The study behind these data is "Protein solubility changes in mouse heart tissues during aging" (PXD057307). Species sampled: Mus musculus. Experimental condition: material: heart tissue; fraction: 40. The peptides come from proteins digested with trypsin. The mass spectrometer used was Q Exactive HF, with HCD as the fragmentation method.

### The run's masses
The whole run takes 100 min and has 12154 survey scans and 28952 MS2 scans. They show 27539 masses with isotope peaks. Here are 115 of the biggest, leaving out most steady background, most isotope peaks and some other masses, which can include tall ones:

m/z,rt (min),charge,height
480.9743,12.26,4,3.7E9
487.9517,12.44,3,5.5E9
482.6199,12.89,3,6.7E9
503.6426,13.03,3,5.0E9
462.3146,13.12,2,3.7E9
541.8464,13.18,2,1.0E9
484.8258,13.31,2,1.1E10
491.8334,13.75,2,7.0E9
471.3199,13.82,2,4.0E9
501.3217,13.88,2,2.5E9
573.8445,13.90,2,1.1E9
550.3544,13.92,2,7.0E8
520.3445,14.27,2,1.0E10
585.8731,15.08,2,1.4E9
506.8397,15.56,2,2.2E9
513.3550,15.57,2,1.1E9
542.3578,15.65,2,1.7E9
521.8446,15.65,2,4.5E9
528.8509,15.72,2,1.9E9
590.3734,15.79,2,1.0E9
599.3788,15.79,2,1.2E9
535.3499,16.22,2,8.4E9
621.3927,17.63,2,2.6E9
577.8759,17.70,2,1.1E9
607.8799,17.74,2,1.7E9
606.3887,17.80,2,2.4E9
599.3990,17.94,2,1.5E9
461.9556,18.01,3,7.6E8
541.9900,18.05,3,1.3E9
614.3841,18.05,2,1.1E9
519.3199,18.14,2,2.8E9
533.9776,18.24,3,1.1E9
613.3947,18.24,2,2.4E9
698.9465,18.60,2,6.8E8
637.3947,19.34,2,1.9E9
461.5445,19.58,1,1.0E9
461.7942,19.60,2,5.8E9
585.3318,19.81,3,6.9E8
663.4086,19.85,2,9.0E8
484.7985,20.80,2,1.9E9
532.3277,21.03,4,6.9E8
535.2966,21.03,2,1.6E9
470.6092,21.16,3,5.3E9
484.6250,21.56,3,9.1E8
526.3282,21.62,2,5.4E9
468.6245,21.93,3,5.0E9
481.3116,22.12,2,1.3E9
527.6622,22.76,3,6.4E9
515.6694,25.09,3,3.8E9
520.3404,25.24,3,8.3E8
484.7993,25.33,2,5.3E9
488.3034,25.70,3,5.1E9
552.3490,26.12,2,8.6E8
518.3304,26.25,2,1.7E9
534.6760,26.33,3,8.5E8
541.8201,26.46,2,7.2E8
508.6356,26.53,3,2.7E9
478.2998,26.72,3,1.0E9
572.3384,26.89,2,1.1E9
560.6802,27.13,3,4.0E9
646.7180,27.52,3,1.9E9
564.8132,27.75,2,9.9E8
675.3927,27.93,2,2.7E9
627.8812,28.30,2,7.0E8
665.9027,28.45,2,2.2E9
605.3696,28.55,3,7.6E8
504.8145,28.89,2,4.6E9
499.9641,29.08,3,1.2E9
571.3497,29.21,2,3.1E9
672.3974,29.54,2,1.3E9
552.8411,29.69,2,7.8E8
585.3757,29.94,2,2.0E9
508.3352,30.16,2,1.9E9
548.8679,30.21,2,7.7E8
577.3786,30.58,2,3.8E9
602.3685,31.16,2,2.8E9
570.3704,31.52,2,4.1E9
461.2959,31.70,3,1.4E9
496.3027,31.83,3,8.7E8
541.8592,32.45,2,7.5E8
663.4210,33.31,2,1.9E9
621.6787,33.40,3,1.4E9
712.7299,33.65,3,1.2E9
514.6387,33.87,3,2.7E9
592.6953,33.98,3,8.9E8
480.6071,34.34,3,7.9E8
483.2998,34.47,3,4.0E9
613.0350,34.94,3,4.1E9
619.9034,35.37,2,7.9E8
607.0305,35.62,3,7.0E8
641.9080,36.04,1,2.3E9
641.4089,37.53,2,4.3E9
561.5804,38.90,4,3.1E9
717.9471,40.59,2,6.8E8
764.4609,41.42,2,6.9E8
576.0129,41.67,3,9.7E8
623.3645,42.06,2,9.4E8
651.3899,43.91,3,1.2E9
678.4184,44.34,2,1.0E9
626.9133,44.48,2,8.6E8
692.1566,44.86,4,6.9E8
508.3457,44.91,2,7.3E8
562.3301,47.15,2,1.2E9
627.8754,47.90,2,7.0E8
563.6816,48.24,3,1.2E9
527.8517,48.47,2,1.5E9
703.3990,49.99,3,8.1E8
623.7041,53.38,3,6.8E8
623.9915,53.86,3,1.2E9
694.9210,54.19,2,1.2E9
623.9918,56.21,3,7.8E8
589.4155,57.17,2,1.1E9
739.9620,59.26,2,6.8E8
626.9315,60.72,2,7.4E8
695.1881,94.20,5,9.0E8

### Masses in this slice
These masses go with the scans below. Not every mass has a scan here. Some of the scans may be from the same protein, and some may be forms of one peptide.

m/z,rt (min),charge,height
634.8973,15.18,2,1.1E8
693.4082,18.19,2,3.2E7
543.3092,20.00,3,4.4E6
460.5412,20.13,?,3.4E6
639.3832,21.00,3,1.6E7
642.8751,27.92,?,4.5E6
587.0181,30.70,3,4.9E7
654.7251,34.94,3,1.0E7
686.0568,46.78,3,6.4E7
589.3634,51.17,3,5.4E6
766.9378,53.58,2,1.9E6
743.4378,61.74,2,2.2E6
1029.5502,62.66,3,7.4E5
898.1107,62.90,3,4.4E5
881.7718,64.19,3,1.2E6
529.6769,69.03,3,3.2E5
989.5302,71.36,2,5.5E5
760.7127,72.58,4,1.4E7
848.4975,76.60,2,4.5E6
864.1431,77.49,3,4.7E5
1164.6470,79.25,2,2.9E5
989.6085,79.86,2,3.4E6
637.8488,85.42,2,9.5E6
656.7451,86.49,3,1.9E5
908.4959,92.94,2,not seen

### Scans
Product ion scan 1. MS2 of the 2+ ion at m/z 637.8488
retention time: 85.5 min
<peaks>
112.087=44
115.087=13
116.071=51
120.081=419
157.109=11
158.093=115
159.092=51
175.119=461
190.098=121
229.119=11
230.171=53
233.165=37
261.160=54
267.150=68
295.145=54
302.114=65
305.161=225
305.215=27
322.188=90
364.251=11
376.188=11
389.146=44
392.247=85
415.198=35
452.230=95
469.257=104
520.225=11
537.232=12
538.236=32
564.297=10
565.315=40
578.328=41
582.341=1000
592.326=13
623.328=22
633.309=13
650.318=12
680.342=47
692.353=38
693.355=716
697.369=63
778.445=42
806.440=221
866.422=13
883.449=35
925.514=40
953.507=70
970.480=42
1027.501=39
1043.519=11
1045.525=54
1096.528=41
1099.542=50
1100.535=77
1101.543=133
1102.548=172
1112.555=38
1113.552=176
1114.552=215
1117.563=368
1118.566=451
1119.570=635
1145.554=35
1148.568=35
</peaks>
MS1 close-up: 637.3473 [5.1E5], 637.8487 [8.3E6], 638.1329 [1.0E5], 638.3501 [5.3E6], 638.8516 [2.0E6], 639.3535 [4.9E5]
Matched peaks: 175.119: y1+, 322.188: y2+, 469.257: y3+, 582.341: y4+, 697.369: y5+, 883.449: y6+, 392.247: b1+, 578.328: b2+, 693.355: b3+, 806.440: b4+, 953.507: b5+, 157.109: y1-H2O+, 158.093: y1-NH3+, 305.161: y2-NH3+, 452.230: y3-NH3+, 565.315: y4-NH3+, 680.342: y5-NH3+, 866.422: y6-NH3+, 364.251: a1+, 778.445: a4+, 925.514: a5+, 229.119: int(DI), 233.165: int(IF-CO), 261.160: int(IF), 267.150: int(FF-CO), 295.145: int(FF), 302.114: int(WD), 376.188: int(DIF), 415.198: int(WDI), 112.087: imm. R-NH3, 120.081: imm. F, 159.092: imm. W, 305.215: tag ion
Putative peptide: (tmtpro)-SWDIFFR
Probability correct: 0.99
Source protein: 2-oxoglutarate dehydrogenase complex component E1 (Ogdh, Q60597)

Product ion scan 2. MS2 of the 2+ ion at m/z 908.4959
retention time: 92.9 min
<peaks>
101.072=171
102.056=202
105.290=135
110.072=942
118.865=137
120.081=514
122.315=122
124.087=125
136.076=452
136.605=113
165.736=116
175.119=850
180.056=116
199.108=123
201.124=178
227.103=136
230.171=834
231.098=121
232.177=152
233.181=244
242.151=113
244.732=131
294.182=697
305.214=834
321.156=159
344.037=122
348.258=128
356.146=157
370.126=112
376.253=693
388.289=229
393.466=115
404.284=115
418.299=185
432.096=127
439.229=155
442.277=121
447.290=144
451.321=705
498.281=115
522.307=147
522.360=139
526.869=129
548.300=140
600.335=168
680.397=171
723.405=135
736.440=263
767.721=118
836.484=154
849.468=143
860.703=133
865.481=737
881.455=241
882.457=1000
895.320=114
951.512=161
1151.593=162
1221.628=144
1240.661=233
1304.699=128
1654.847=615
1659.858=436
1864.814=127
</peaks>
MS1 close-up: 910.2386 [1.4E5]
Matched peaks: 175.119: y1+, 439.229: y3+, 736.440: y6+, 865.481: y7+, 1240.661: y10+, 376.253: b1+, 447.290: b2+, 723.405: b4+, 836.484: b5+, 951.512: b6+, 1151.593: b8+, 321.156: y2-NH3+, 348.258: a1+, 102.056: imm. E, 120.081: imm. F, 136.076: imm. Y, 305.214: tag ion
Putative peptide: (tmtpro)-AAEFLDEALLTYR
Probability correct: 0.99
Source protein: Serine/threonine/tyrosine-interacting-like protein 2 (Styxl2, Q148W8)

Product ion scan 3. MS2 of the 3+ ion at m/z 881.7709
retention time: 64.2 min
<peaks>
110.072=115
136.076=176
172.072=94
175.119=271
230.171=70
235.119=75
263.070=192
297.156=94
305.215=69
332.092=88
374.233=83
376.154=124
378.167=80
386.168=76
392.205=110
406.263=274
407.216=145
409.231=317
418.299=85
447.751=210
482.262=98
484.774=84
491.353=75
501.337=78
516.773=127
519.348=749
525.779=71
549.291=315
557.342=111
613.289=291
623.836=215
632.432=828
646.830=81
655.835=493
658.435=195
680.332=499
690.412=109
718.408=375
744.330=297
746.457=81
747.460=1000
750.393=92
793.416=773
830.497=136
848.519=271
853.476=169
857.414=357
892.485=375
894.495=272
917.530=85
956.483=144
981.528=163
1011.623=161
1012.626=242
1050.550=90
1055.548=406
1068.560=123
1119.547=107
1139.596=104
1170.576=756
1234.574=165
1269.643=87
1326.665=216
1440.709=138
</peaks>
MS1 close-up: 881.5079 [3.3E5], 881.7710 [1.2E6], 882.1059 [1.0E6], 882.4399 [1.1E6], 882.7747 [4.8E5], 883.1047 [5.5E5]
Matched peaks: 175.119: y1+, 409.231: y3+, 613.289: y5+, 744.330: y6+, 857.414: y7+, 956.483: y8+, 1119.547: y9+, 1234.574: y10+, 406.263: b1+, 519.348: b2+, 632.432: b3+, 747.460: b4+, 894.495: b5+, 981.528: b6+, 1068.560: b7+, 1139.596: b8+, 392.205: y3-NH3+, 549.291: y5-CH4SO+, 680.332: y6-CH4SO+, 793.416: y7-CH4SO+, 892.485: y8-CH4SO+, 1055.548: y9-CH4SO+, 1170.576: y10-CH4SO+, 1269.643: y11-CH4SO+, 1326.665: y12-CH4SO+, 1440.709: y13-CH4SO+, 501.337: b2-H2O+, 830.497: b5-CH4SO+, 917.530: b6-CH4SO+, 1050.550: b7-H2O+, 491.353: a2+, 172.072: int(NG), 235.119: int(PH), 263.070: int(DM(ox)), 376.154: int(IDM(ox)), 378.167: int(VDY), 386.168: int(NGVD), 110.072: imm. H, 136.076: imm. Y, 305.215: tag ion
Putative peptide: (tmtpro)-TIIDM(ox)SSANGVDYVIMGM(ox)PHR
Probability correct: 0.98
Source protein: 2-oxoglutarate dehydrogenase complex component E1 (Ogdh, Q60597)

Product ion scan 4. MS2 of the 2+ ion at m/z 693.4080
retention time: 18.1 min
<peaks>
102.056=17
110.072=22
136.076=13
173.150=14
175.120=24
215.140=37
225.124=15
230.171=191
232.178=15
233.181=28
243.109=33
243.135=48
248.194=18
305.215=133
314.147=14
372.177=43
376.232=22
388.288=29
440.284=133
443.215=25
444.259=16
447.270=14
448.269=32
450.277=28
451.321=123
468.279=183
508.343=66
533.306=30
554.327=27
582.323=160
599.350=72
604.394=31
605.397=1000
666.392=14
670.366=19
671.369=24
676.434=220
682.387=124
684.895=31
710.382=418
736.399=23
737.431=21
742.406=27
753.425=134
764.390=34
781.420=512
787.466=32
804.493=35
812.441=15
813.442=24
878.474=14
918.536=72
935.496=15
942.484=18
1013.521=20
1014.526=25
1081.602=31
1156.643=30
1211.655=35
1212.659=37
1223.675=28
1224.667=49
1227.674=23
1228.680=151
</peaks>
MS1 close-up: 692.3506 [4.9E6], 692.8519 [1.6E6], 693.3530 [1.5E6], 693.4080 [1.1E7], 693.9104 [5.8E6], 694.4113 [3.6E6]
Matched peaks: 451.321: y1+, 508.343: y2+, 605.397: y3+, 676.434: y4+, 804.493: y5+, 918.536: y6+, 468.279: b1+, 582.323: b2+, 710.382: b3+, 781.420: b4+, 878.474: b5+, 935.496: b6+, 787.466: y5-NH3+, 764.390: b4-NH3+, 440.284: a1+, 554.327: a2+, 682.387: a3+, 753.425: a4+, 684.895: prec-NH3++, 243.109: int(NQ), 314.147: int(NQA), 136.076: imm. Y, 305.215: tag ion
Putative peptide: (tmtpro)-YNQAPGK(tmtpro)
Probability correct: 0.99
Source protein: Guanylate-binding protein 2 (Gbp2, Q9Z0E6)

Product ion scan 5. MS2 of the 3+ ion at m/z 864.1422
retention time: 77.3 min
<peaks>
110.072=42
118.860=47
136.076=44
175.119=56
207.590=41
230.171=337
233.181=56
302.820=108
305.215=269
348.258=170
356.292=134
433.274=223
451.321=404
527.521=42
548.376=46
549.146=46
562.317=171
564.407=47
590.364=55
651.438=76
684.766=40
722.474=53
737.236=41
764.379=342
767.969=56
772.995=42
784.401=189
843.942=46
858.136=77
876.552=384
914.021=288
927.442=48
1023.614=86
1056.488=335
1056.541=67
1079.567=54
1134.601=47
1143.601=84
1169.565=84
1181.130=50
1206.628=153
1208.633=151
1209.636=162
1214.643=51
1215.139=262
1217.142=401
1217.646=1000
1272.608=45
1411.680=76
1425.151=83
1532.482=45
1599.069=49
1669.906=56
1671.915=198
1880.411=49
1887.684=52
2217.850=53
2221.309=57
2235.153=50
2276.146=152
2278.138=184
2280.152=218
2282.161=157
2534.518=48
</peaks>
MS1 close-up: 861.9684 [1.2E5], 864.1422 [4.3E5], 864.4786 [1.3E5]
Matched peaks: 451.321: y1+, 564.407: y2+, 651.438: y3+, 722.474: y4+, 876.552: y6+, 1023.614: y7+, 590.364: y8++, 767.969: y11++, 914.021: y13++, 1079.567: y16++, 433.274: b1+, 562.317: b2+, 764.379: b4+, 927.442: b5+, 1056.488: b6+, 1169.565: b7+, 1411.680: b9+, 784.401: b10++, 858.136: prec-H2O+++, 136.076: imm. Y, 305.215: tag ion
Putative peptide: (tmtpro)-QESDYEILERFPGASLK(tmtpro)
Probability correct: 0.99
Source protein: Isoleucine--tRNA ligase, cytoplasmic (Iars1, Q8BU30)

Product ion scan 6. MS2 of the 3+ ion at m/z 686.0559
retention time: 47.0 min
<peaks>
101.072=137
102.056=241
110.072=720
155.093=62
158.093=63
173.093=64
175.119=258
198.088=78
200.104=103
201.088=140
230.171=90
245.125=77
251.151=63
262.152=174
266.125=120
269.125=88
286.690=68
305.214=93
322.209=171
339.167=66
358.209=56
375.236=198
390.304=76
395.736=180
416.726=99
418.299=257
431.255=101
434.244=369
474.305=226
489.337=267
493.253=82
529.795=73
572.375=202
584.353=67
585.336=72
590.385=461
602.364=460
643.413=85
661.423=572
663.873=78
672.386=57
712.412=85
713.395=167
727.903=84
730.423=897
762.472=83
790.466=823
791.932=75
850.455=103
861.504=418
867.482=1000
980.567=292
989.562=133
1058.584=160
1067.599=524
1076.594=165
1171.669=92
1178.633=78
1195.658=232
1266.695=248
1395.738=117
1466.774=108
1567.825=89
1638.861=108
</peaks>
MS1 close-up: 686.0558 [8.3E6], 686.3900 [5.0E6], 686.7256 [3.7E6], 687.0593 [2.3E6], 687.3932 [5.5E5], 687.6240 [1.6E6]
Matched peaks: 175.119: y1+, 262.152: y2+, 375.236: y3+, 474.305: y4+, 602.364: y5+, 730.423: y6+, 867.482: y7+, 434.244: y7++, 980.567: y8+, 1067.599: y9+, 1195.658: y10+, 1266.695: y11+, 1395.738: y12+, 1466.774: y13+, 1567.825: y14+, 1638.861: y15+, 418.299: b1+, 489.337: b2+, 590.385: b3+, 661.423: b4+, 790.466: b5+, 861.504: b6+, 989.562: b7+, 1076.594: b8+, 663.873: b10++, 727.903: b11++, 791.932: b12++, 158.093: y1-NH3+, 245.125: y2-NH3+, 358.209: y3-NH3+, 584.353: y5-H2O+, 585.336: y5-NH3+, 712.412: y6-H2O+, 713.395: y6-NH3+, 850.455: y7-NH3+, 1178.633: y10-NH3+, 572.375: b3-H2O+, 643.413: b4-H2O+, 1058.584: b8-H2O+, 1171.669: b9-H2O+, 390.304: a1+, 762.472: a5+, 173.093: int(AT), 200.104: int(AQ), 201.088: int(AE), 251.151: int(LH), 266.125: int(HQ), 493.253: int(HQQV), 101.072: imm. Q, 102.056: imm. E, 110.072: imm. H, 305.214: tag ion
Putative peptide: (tmtpro)-LATAEAQSLHQQVLSR
Probability correct: 0.99
Source protein: Xin actin-binding repeat-containing protein 1 (Xirp1, O70373)

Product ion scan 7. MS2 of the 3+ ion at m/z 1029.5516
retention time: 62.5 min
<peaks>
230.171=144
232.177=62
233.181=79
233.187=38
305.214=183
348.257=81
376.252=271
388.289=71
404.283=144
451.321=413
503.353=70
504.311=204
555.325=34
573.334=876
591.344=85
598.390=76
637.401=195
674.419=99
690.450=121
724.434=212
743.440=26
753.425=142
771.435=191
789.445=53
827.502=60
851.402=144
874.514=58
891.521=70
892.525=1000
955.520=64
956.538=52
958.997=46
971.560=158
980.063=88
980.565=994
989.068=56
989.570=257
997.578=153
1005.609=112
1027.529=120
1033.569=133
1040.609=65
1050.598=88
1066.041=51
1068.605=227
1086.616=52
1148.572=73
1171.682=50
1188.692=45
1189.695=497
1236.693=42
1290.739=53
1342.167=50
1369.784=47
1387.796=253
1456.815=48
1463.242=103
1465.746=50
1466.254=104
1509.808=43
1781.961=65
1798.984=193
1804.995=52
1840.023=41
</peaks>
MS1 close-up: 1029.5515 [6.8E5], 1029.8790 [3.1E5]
Matched peaks: 451.321: y1+, 598.390: y2+, 827.502: y4+, 956.538: y5+, 1027.529: y15++, 1342.167: y21++, 404.283: b1+, 503.353: b2+, 674.419: b4+, 1033.569: b7+, 958.997: b15++, 1066.041: b17++, 305.214: tag ion
Putative peptide: (tmtpro)-VVGNPFDSRTEQGPQVDETQFK(tmtpro)
Probability correct: 0.90
Source protein: Aldehyde dehydrogenase, mitochondrial (Aldh2, P47738)

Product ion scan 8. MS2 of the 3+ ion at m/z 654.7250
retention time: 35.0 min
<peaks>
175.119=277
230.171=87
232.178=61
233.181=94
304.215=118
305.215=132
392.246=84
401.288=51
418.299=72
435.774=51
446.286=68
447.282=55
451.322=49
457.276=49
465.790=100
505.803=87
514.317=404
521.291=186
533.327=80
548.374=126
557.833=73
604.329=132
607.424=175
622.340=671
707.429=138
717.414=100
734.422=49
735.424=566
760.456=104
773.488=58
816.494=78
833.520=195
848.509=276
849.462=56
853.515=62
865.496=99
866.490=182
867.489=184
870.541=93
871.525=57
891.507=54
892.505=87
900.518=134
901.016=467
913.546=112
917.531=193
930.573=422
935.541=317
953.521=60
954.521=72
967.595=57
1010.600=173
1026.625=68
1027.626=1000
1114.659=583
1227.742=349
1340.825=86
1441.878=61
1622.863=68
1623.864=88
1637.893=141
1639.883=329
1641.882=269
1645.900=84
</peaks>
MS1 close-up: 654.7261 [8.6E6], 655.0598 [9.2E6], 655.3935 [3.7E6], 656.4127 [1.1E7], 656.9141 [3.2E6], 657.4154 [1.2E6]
Matched peaks: 175.119: y1+, 607.424: y2+, 304.215: y2++, 833.520: y4+, 930.573: y5+, 465.790: y5++, 1027.626: y6+, 514.317: y6++, 1114.659: y7+, 557.833: y7++, 1227.742: y8+, 1340.825: y9+, 1441.878: y10+, 392.246: b1+, 521.291: b2+, 622.340: b3+, 735.424: b4+, 848.509: b5+, 935.541: b6+, 816.494: y4-NH3+, 913.546: y5-NH3+, 457.276: y5-NH3++, 1010.600: y6-NH3+, 505.803: y6-NH3++, 604.329: b3-H2O+, 717.414: b4-H2O+, 917.531: b6-H2O+, 707.429: a4+, 853.515: int(PPPEK(tmtpro)), 305.215: tag ion
Putative peptide: (tmtpro)-SETILSPPPEK(tmtpro)R
Probability correct: 0.99
Source protein: Core histone macro-H2A.2 (Macroh2a2, Q8CCK0)

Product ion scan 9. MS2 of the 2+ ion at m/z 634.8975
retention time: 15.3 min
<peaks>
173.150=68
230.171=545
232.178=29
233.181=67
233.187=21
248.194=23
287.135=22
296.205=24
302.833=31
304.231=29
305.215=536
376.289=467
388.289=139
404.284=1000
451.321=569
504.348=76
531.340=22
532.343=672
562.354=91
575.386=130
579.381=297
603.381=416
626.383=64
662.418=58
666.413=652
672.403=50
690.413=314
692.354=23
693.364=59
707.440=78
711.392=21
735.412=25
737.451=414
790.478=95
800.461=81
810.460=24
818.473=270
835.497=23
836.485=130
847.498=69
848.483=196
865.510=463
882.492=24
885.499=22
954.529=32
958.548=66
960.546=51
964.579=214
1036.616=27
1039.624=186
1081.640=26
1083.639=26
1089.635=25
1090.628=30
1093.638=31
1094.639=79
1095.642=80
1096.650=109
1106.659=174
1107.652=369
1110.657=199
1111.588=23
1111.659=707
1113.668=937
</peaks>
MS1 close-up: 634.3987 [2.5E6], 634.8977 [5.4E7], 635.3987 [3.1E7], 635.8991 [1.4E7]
Matched peaks: 451.321: y1+, 579.381: y2+, 666.413: y3+, 737.451: y4+, 532.343: b3+, 603.381: b4+, 690.413: b5+, 818.473: b6+, 562.354: y2-NH3+, 672.403: b5-H2O+, 800.461: b6-H2O+, 504.348: a3+, 575.386: a4+, 662.418: a5+, 790.478: a6+, 626.383: prec-NH3++, 287.135: int(ASQ), 305.215: tag ion
Putative peptide: (tmtpro)-GLGASQK(tmtpro)
Probability correct: 0.75
Close rivals: something else [0.25]
Source protein: DCN1-like protein (Dcun1d2, G5E8Q5), if the peptide is right

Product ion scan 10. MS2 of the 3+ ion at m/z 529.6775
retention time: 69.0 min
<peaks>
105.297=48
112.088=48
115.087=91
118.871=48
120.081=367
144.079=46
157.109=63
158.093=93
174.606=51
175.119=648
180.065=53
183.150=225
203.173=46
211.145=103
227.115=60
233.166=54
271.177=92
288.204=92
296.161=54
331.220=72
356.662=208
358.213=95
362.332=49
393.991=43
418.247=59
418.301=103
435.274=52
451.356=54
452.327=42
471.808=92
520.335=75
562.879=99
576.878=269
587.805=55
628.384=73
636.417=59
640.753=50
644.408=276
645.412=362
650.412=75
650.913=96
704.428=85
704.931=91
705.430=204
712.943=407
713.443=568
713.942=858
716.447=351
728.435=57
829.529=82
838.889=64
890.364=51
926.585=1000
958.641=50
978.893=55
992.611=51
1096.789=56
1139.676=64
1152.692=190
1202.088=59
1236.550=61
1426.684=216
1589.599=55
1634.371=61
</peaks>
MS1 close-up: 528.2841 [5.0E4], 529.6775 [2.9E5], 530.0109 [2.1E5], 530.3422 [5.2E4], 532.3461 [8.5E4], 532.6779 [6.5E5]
Matched peaks: 175.119: y1+, 288.204: y2+, 435.274: y3+, 645.412: y5+, 716.447: y6+, 829.529: y7+, 926.585: y8+, 418.301: b1+, 331.220: b3++, 471.808: b6++, 520.335: b7++, 576.878: b8++, 650.412: b9++, 157.109: y1-H2O+, 158.093: y1-NH3+, 271.177: y2-NH3+, 418.247: y3-NH3+, 628.384: y5-NH3+, 1152.692: y10-NH3+, 644.408: b3-NH3+, 183.150: int(PI-CO), 211.145: int(PI), 358.213: int(PIF), 112.088: imm. R-NH3, 120.081: imm. F, 650.913: b9++ isotope
Putative peptide: (tmtpro)-ISRPIAPIFIR
Probability correct: 0.99
Source protein: von Willebrand factor (Vwf, Q8CIZ8)

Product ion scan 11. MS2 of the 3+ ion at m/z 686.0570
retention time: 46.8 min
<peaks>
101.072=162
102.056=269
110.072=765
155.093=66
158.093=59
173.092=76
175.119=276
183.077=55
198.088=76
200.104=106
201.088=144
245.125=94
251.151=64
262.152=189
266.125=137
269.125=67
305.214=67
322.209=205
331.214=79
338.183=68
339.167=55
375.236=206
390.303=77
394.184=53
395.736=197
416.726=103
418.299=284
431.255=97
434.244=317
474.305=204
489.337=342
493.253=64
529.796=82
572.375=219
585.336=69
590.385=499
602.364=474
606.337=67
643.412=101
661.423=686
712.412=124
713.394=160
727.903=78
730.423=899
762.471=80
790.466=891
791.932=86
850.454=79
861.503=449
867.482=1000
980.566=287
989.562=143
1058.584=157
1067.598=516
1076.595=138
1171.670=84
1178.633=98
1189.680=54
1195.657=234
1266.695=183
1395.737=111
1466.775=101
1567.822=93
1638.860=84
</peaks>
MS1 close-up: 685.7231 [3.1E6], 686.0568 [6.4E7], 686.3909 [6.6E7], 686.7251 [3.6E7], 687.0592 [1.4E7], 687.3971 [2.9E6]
The same precursor as scan 6 and at about the same time. Shared peaks include scan 6's y8+, y9+, y10+, y11+, y12+, y13+, y14+ and y15+.
Matched peaks: 175.119: y1+, 262.152: y2+, 375.236: y3+, 474.305: y4+, 602.364: y5+, 730.423: y6+, 867.482: y7+, 434.244: y7++, 980.566: y8+, 1067.598: y9+, 1195.657: y10+, 1266.695: y11+, 1395.737: y12+, 1466.775: y13+, 1567.822: y14+, 1638.860: y15+, 418.299: b1+, 489.337: b2+, 590.385: b3+, 661.423: b4+, 790.466: b5+, 861.503: b6+, 989.562: b7+, 1076.595: b8+, 1189.680: b9+, 727.903: b11++, 791.932: b12++, 158.093: y1-NH3+, 245.125: y2-NH3+, 585.336: y5-NH3+, 712.412: y6-H2O+, 713.394: y6-NH3+, 850.454: y7-NH3+, 1178.633: y10-NH3+, 572.375: b3-H2O+, 643.412: b4-H2O+, 1058.584: b8-H2O+, 1171.670: b9-H2O+, 390.303: a1+, 762.471: a5+, 173.092: int(AT), 183.077: int(AE-H2O), 200.104: int(AQ), 201.088: int(AE), 251.151: int(LH), 266.125: int(HQ), 338.183: int(SLH), 394.184: int(HQQ), 493.253: int(HQQV), 101.072: imm. Q, 102.056: imm. E, 110.072: imm. H, 305.214: tag ion
Putative peptide: (tmtpro)-LATAEAQSLHQQVLSR
Probability correct: 0.99
Source protein: Xin actin-binding repeat-containing protein 1 (Xirp1, O70373)

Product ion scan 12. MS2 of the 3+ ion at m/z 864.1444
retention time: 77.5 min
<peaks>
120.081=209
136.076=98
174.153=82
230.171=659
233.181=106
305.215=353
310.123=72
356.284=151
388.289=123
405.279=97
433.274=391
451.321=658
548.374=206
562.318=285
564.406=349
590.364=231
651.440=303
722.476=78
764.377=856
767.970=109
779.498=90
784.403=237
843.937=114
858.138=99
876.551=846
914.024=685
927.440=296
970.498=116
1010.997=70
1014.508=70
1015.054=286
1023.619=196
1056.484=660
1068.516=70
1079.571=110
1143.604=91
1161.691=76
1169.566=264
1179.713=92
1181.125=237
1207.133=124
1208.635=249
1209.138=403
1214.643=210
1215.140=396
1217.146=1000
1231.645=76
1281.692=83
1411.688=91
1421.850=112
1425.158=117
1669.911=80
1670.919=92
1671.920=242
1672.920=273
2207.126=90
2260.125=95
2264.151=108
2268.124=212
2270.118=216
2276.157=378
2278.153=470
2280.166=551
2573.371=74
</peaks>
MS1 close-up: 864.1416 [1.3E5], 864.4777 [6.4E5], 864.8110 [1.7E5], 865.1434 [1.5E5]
Same precursor as scan 5 and at about the same time. Recurring here: that scan's y3+, y4+, y6+, y7+, y8++, y11++, y13++ and y16++.
Matched peaks: 451.321: y1+, 564.406: y2+, 651.440: y3+, 722.476: y4+, 779.498: y5+, 876.551: y6+, 1023.619: y7+, 1179.713: y8+, 590.364: y8++, 1421.850: y10+, 767.970: y11++, 914.024: y13++, 1015.054: y15++, 1079.571: y16++, 433.274: b1+, 562.318: b2+, 764.377: b4+, 927.440: b5+, 1056.484: b6+, 1169.566: b7+, 1411.688: b9+, 784.403: b10++, 970.498: b14++, 405.279: a1+, 858.138: prec-H2O+++, 120.081: imm. F, 136.076: imm. Y, 305.215: tag ion
Putative peptide: (tmtpro)-QESDYEILERFPGASLK(tmtpro)
Probability correct: 0.99
Source protein: Isoleucine--tRNA ligase, cytoplasmic (Iars1, Q8BU30)

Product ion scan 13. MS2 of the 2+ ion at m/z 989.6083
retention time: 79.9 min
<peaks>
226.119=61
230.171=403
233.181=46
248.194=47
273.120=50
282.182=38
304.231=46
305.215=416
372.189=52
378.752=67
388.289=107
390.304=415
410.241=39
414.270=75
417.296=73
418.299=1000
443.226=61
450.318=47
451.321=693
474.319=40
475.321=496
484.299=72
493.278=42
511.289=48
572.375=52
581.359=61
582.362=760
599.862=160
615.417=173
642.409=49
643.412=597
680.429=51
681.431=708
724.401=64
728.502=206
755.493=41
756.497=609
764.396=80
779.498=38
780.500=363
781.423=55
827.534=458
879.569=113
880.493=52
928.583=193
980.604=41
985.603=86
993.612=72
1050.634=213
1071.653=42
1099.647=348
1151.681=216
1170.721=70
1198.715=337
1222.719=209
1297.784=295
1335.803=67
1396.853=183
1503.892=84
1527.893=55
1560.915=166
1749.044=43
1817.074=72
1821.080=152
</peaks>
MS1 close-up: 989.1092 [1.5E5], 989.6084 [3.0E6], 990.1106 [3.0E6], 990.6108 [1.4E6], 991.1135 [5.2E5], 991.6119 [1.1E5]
Matched peaks: 451.321: y1+, 582.362: y2+, 681.431: y3+, 780.500: y4+, 879.569: y5+, 993.612: y6+, 1050.634: y7+, 1151.681: y8+, 1222.719: y9+, 1335.803: y10+, 1503.892: y12+, 1560.915: y13+, 418.299: b1+, 475.321: b2+, 572.375: b3+, 643.412: b4+, 756.497: b5+, 827.534: b6+, 928.583: b7+, 985.603: b8+, 1099.647: b9+, 1198.715: b10+, 1297.784: b11+, 1396.853: b12+, 1527.893: b13+, 390.304: a1+, 615.417: a4+, 728.502: a5+, 1071.653: a9+, 1170.721: a10+, 980.604: prec-H2O++, 226.119: int(GPA), 273.120: int(TGN), 282.182: int(PAL), 372.189: int(TGNV), 511.289: int(PALATG), 305.215: tag ion
Putative peptide: (tmtpro)-LGPALATGNVVVMK(tmtpro)
Probability correct: 0.99
Source protein: Aldehyde dehydrogenase, mitochondrial (Aldh2, P47738)

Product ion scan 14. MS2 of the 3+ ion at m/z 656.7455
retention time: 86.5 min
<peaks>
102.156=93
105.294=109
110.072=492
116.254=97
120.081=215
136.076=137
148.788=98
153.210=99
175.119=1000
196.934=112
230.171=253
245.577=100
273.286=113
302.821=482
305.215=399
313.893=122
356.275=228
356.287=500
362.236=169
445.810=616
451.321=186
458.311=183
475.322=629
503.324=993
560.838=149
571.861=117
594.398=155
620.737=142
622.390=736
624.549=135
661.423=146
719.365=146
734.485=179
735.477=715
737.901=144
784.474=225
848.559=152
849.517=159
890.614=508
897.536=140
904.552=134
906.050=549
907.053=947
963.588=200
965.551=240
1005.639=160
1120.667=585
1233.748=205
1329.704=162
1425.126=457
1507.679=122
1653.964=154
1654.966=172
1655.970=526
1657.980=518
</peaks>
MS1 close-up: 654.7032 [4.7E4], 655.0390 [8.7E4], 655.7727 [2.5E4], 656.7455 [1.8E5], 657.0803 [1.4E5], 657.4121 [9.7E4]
Matched peaks: 175.119: y1+, 458.311: y4+, 890.614: y5+, 445.810: y5++, 1005.639: y6+, 503.324: y6++, 1120.667: y7+, 560.838: y7++, 1233.748: y8+, 362.236: b1+, 475.322: b2+, 622.390: b3+, 735.477: b4+, 848.559: b5+, 963.588: b6+, 784.474: b9++, 594.398: a3+, 120.081: imm. F, 305.215: tag ion
Putative peptide: (tmtpro)-GLFIIDDK(tmtpro)GILR
Probability correct: 0.99
Source protein: Peroxiredoxin-1 (Prdx1, P35700)

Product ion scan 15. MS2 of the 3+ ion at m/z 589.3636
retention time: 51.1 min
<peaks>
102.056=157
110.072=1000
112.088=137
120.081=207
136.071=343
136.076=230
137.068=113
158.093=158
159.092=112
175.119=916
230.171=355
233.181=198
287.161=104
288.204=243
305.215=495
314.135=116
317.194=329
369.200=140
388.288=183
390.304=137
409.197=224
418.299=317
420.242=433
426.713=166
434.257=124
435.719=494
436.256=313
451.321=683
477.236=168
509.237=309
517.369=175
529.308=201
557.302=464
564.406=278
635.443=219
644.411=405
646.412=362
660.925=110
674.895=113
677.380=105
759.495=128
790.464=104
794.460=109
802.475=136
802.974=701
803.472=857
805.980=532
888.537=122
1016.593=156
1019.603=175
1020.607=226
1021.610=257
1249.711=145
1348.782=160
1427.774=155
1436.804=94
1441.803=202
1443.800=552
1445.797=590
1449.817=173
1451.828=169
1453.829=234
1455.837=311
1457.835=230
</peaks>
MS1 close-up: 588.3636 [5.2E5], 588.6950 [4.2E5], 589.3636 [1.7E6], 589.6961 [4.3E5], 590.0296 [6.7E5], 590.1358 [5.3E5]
Matched peaks: 175.119: y1+, 317.194: y3+, 1249.711: y8+, 1348.782: y9+, 674.895: y9++, 418.299: b1+, 517.369: b2+, 646.412: b3+, 759.495: b4+, 888.537: b5+, 660.925: b6++, 158.093: y1-NH3+, 390.304: a1+, 102.056: imm. E, 112.088: imm. R-NH3, 305.215: tag ion
Putative peptide: (tmtpro)-LVEIEK(tmtpro)EAAR
Probability correct: 0.99
Source protein: Serine/threonine/tyrosine-interacting-like protein 2 (Styxl2, Q148W8)

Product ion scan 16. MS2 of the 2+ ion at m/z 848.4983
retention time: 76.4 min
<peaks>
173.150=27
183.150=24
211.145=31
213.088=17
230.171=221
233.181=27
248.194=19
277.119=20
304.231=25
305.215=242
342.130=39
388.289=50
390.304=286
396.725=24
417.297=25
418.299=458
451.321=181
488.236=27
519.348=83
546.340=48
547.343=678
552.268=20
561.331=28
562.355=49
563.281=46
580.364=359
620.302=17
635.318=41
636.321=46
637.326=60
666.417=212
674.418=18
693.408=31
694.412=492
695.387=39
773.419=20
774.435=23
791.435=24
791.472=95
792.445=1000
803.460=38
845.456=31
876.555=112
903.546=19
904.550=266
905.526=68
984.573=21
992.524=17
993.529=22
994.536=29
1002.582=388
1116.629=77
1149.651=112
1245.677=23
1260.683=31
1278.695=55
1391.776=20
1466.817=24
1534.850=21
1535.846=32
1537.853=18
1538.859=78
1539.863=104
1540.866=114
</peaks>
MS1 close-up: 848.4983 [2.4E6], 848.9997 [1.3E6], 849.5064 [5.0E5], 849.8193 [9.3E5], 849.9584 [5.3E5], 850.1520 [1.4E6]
Matched peaks: 451.321: y1+, 580.364: y2+, 695.387: y3+, 792.445: y4+, 396.725: y4++, 905.526: y5+, 1002.582: y6+, 1149.651: y7+, 1278.695: y8+, 418.299: b1+, 547.343: b2+, 694.412: b3+, 791.472: b4+, 904.550: b5+, 1116.629: b7+, 1245.677: b8+, 562.355: y2-H2O+, 774.435: y4-H2O+, 984.573: y6-H2O+, 1260.683: y8-H2O+, 390.304: a1+, 519.348: a2+, 666.417: a3+, 876.555: a5+, 183.150: int(PL-CO), 211.145: int(PL), 213.088: int(PD), 277.119: int(EF), 342.130: int(PDE), 552.268: int(PLPDE), 305.215: tag ion
Putative peptide: (tmtpro)-IEFPLPDEK(tmtpro)
Probability correct: 0.99
Source protein: 26S proteasome regulatory subunit 4 (Psmc1, P62192)

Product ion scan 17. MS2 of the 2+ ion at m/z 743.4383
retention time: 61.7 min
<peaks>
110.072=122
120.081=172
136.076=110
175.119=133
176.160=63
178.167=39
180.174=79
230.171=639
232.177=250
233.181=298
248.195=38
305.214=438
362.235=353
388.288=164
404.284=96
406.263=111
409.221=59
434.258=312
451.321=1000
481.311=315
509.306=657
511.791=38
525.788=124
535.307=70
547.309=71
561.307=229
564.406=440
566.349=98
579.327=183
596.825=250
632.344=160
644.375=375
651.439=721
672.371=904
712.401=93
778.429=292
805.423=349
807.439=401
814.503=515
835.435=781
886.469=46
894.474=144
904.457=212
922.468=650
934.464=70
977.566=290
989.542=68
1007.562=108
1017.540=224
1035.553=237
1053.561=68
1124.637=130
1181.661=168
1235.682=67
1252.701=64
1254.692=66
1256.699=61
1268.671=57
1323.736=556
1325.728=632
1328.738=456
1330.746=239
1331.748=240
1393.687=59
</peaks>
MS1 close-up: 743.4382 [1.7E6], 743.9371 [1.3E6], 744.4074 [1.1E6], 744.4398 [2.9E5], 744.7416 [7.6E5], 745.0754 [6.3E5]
Matched peaks: 451.321: y1+, 564.406: y2+, 651.439: y3+, 814.503: y4+, 977.566: y5+, 1124.637: y6+, 362.235: b1+, 509.306: b2+, 672.371: b3+, 835.435: b4+, 922.468: b5+, 1035.553: b6+, 904.457: b5-H2O+, 1017.540: b6-H2O+, 481.311: a2+, 644.375: a3+, 807.439: a4+, 894.474: a5+, 1007.562: a6+, 120.081: imm. F, 136.076: imm. Y, 305.214: tag ion
Putative peptide: (tmtpro)-GFYYSLK(tmtpro)
Probability correct: 0.99
Source protein: Microfibril-associated glycoprotein 4 (Mfap4, Q9D1H9)

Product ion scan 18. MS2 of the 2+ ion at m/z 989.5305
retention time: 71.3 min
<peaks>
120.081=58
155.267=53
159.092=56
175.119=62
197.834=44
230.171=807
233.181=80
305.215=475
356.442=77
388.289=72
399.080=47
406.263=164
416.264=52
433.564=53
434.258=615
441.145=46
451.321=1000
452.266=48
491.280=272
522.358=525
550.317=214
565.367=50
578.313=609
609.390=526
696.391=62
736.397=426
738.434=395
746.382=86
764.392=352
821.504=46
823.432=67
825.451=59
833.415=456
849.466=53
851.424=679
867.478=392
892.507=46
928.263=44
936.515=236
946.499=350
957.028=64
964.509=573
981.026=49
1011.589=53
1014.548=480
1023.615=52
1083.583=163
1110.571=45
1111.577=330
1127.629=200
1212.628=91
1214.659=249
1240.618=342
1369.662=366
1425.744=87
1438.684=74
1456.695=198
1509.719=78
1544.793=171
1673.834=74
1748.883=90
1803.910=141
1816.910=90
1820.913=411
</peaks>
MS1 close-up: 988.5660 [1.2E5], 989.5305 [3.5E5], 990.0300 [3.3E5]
Matched peaks: 451.321: y1+, 522.358: y2+, 609.390: y3+, 738.434: y4+, 867.478: y5+, 1014.548: y6+, 1127.629: y7+, 1214.659: y8+, 1544.793: y11+, 434.258: b1+, 491.280: b2+, 578.313: b3+, 764.392: b4+, 851.424: b5+, 964.509: b6+, 1111.577: b7+, 1240.618: b8+, 1369.662: b9+, 1456.695: b10+, 849.466: y5-H2O+, 746.382: b4-H2O+, 833.415: b5-H2O+, 946.499: b6-H2O+, 1438.684: b10-H2O+, 1509.719: b11-H2O+, 406.263: a1+, 550.317: a3+, 736.397: a4+, 823.432: a5+, 936.515: a6+, 1083.583: a7+, 1212.628: a8+, 120.081: imm. F, 159.092: imm. W, 305.215: tag ion
Putative peptide: (tmtpro)-EGSWSLFEESAK(tmtpro)
Probability correct: 0.99
Source protein: Protein prune homolog 2 (Prune2, Q52KR3)

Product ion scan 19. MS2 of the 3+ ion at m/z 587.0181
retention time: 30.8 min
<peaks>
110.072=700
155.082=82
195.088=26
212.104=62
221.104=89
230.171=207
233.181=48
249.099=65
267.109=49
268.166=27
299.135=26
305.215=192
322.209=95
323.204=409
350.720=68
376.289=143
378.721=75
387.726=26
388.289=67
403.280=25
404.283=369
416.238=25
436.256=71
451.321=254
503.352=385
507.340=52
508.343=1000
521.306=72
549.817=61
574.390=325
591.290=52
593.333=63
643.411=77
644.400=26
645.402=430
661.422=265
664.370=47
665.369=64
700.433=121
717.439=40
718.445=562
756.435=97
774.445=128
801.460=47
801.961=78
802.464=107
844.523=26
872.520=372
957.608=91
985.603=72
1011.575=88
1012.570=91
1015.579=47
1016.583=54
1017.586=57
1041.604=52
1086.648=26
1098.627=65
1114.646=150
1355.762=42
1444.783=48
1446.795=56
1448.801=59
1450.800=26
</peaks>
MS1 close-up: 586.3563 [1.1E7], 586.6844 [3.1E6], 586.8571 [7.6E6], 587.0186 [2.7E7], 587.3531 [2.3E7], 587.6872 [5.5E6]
Matched peaks: 451.321: y1+, 508.343: y2+, 645.402: y3+, 323.204: y3++, 774.445: y4+, 387.726: y4++, 1041.604: y7+, 521.306: y7++, 1098.627: y8+, 549.817: y8++, 593.333: y9++, 1355.762: y11+, 404.283: b1+, 503.352: b2+, 574.390: b3+, 661.422: b4+, 718.445: b5+, 872.520: b7+, 985.603: b8+, 1114.646: b9+, 756.435: y4-H2O+, 378.721: y4-H2O++, 643.411: b4-H2O+, 700.433: b5-H2O+, 376.289: a1+, 844.523: a7+, 957.608: a8+, 1086.648: a9+, 155.082: int(GP), 195.088: int(HG), 212.104: int(GPG), 249.099: int(EH-H2O), 267.109: int(EH), 268.166: int(PGL), 299.135: int(SGPG), 591.290: int(PGLEHG), 110.072: imm. H, 305.215: tag ion
Putative peptide: (tmtpro)-VVASGPGLEHGK(tmtpro)
Probability correct: 0.99
Source protein: Filamin-B (Flnb, Q80X90)

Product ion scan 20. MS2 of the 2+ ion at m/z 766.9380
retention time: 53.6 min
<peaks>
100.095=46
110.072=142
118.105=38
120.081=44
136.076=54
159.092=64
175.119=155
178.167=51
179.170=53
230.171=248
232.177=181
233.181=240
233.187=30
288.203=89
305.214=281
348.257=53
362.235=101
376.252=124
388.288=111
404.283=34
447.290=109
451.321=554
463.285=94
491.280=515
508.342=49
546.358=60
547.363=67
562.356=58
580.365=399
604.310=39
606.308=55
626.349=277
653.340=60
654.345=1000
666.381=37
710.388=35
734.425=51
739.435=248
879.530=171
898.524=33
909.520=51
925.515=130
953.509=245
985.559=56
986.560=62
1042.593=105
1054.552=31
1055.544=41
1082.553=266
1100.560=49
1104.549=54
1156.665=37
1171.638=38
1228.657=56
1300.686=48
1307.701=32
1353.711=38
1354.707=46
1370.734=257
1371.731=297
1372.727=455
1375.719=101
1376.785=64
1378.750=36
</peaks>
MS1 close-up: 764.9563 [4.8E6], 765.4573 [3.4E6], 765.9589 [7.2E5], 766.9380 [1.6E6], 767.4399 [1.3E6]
Matched peaks: 451.321: y1+, 580.365: y2+, 879.530: y4+, 1042.593: y5+, 1171.638: y6+, 362.235: b1+, 491.280: b2+, 654.345: b3+, 953.509: b5+, 1082.553: b6+, 562.356: y2-H2O+, 463.285: a2+, 626.349: a3+, 925.515: a5+, 1054.552: a6+, 136.076: imm. Y, 159.092: imm. W, 305.214: tag ion
Putative peptide: (tmtpro)-GEYIWEK(tmtpro)
Probability correct: 0.90
Source protein: von Willebrand factor (Vwf, Q8CIZ8)

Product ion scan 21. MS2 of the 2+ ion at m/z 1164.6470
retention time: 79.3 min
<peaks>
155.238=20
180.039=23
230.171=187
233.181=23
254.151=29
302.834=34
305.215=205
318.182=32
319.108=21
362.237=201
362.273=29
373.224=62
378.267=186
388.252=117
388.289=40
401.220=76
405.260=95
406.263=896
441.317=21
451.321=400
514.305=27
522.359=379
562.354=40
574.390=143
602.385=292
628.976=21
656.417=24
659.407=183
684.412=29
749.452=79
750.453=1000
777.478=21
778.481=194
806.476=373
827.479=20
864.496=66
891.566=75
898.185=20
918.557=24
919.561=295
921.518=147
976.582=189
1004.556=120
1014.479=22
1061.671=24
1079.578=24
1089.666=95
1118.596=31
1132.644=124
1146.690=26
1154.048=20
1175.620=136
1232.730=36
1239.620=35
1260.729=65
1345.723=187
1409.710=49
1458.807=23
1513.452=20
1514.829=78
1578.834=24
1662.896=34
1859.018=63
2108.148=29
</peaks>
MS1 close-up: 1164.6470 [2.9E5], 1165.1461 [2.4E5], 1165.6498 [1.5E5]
Matched peaks: 451.321: y1+, 522.359: y2+, 750.453: y4+, 864.496: y5+, 921.518: y6+, 1239.620: y9+, 406.263: b1+, 602.385: b3+, 659.407: b4+, 806.476: b5+, 919.561: b6+, 976.582: b7+, 1089.666: b8+, 1146.690: b9+, 1260.729: b10+, 1578.834: b13+, 1004.556: y7-CH4SO+, 1118.596: y8-CH4SO+, 1175.620: y9-CH4SO+, 1345.723: y11-CH4SO+, 1458.807: y12-CH4SO+, 1662.896: y14-CH4SO+, 1859.018: y16-CH4SO+, 1514.829: b13-CH4SO+, 378.267: a1+, 574.390: a3+, 778.481: a5+, 891.566: a6+, 1061.671: a8+, 1232.730: a10+, 1132.644: prec-CH4SO++, 254.151: int(PVG), 318.182: int(GFI), 319.108: int(GNM(ox)), 401.220: int(PVGF), 514.305: int(PVGFI), 305.215: tag ion
Putative peptide: (tmtpro)-TPVGFIGLGNM(ox)GNPMAK(tmtpro)
Probability correct: 0.99
Source protein: 3-hydroxyisobutyrate dehydrogenase, mitochondrial (Hibadh, Q99L13)

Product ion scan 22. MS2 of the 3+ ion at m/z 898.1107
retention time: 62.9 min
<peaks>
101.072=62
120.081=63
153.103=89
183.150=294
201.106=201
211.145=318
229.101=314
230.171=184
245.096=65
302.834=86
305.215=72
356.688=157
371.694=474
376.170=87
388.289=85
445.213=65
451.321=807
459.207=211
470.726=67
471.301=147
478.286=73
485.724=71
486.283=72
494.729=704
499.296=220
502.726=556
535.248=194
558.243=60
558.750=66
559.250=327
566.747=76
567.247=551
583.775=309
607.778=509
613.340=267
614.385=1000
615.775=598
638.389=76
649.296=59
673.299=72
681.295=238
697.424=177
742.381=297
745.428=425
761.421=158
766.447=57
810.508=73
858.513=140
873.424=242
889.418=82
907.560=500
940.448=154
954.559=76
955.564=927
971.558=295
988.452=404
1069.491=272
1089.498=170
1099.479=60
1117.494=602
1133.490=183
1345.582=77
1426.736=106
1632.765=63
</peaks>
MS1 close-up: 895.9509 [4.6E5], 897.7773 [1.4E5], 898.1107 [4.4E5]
Matched peaks: 451.321: y1+, 614.385: y2+, 745.428: y3+, 858.513: y4+, 955.564: y5+, 478.286: y5++, 499.296: b2+, 613.340: b3+, 742.381: b4+, 371.694: b4++, 873.424: b5+, 988.452: b6+, 494.729: b6++, 1117.494: b7+, 559.250: b7++, 607.778: b8++, 681.295: b9++, 485.724: b6-H2O++, 1099.479: b7-H2O+, 471.301: a2+, 1089.498: a7+, 183.150: int(PL-CO), 211.145: int(PL), 245.096: int(PM(ox)), 101.072: imm. Q, 120.081: imm. F, 305.215: tag ion
Putative peptide: (tmtpro)-GHNEMDEPM(ox)FTQPLMYK(tmtpro)
Probability correct: 0.95
Source protein: 2-oxoglutarate dehydrogenase complex component E1 (Ogdh, Q60597)

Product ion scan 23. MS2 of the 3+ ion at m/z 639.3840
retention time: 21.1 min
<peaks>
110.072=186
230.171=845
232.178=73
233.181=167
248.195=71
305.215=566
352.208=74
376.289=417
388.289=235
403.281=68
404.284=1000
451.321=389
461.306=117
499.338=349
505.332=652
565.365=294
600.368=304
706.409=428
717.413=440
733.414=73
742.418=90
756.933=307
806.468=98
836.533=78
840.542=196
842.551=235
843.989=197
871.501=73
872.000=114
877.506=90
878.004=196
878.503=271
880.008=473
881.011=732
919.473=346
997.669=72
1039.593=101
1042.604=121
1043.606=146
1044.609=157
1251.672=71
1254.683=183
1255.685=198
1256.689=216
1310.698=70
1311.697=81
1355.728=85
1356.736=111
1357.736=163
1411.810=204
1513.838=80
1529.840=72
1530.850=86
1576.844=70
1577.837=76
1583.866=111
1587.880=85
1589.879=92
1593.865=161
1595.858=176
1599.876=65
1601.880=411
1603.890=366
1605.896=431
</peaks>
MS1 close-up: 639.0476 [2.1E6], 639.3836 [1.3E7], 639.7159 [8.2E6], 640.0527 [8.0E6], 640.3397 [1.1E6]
Matched peaks: 451.321: y1+, 565.365: y2+, 997.669: y3+, 499.338: y3++, 600.368: y5++, 1411.810: y7+, 706.409: y7++, 756.933: y8++, 404.284: b1+, 505.332: b2+, 717.413: b4+, 919.473: b6+, 733.414: b8++, 376.289: a1+, 305.215: tag ion
Putative peptide: (tmtpro)-VTPDSDK(tmtpro)NK(tmtpro)
Probability correct: 0.99
Source protein: Filamin-B (Flnb, Q80X90)

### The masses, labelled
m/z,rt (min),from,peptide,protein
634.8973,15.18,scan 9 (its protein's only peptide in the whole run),(tmtpro)-GLGASQK(tmtpro) (uncertain),"Dcun1d2, if the peptide is right (rests on one peptide)"
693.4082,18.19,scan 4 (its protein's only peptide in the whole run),(tmtpro)-YNQAPGK(tmtpro),Gbp2 (rests on one peptide)
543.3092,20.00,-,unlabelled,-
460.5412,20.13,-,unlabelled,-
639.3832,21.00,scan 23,(tmtpro)-VTPDSDK(tmtpro)NK(tmtpro),Flnb
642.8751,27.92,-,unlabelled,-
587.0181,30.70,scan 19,(tmtpro)-VVASGPGLEHGK(tmtpro),Flnb
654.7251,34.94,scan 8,(tmtpro)-SETILSPPPEK(tmtpro)R,Macroh2a2
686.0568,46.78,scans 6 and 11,(tmtpro)-LATAEAQSLHQQVLSR,Xirp1
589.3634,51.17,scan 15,(tmtpro)-LVEIEK(tmtpro)EAAR,Styxl2
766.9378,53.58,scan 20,(tmtpro)-GEYIWEK(tmtpro),Vwf
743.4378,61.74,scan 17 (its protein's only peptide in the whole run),(tmtpro)-GFYYSLK(tmtpro),Mfap4 (rests on one peptide)
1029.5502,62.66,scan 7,(tmtpro)-VVGNPFDSRTEQGPQVDETQFK(tmtpro),Aldh2
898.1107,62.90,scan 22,(tmtpro)-GHNEMDEPM(ox)FTQPLMYK(tmtpro),Ogdh
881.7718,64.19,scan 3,(tmtpro)-TIIDM(ox)SSANGVDYVIMGM(ox)PHR,Ogdh
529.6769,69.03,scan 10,(tmtpro)-ISRPIAPIFIR,Vwf
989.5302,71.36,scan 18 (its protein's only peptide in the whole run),(tmtpro)-EGSWSLFEESAK(tmtpro),Prune2 (rests on one peptide)
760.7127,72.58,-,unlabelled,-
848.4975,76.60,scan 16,(tmtpro)-IEFPLPDEK(tmtpro),Psmc1
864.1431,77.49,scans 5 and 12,(tmtpro)-QESDYEILERFPGASLK(tmtpro),Iars1
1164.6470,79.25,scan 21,(tmtpro)-TPVGFIGLGNM(ox)GNPMAK(tmtpro),Hibadh
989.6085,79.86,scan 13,(tmtpro)-LGPALATGNVVVMK(tmtpro),Aldh2
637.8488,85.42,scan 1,(tmtpro)-SWDIFFR,Ogdh
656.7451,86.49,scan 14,(tmtpro)-GLFIIDDK(tmtpro)GILR,Prdx1
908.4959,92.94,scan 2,(tmtpro)-AAEFLDEALLTYR,Styxl2

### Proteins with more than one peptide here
- Scans 1, 3 and 22: 3 peptides of 2-oxoglutarate dehydrogenase complex component E1 (Ogdh, Q60597). These scans cover residues 75-81, 292-312 and 512-528 of its 1023 residues.
- Scans 2 and 15: 2 peptides of Serine/threonine/tyrosine-interacting-like protein 2 (Styxl2, Q148W8). These scans cover residues 206-218 and 478-487 of its 1138 residues.
- Scans 7 and 13: 2 peptides of Aldehyde dehydrogenase, mitochondrial (Aldh2, P47738). These scans cover residues 198-211 and 349-370 of its 519 residues.
- Scans 10 and 20: 2 peptides of von Willebrand factor (Vwf, Q8CIZ8). These scans cover residues 1642-1652 and 2682-2688 of its 2813 residues.
- Scans 19 and 23: 2 peptides of Filamin-B (Flnb, Q80X90). These scans cover residues 305-313 and 1136-1147 of its 2602 residues.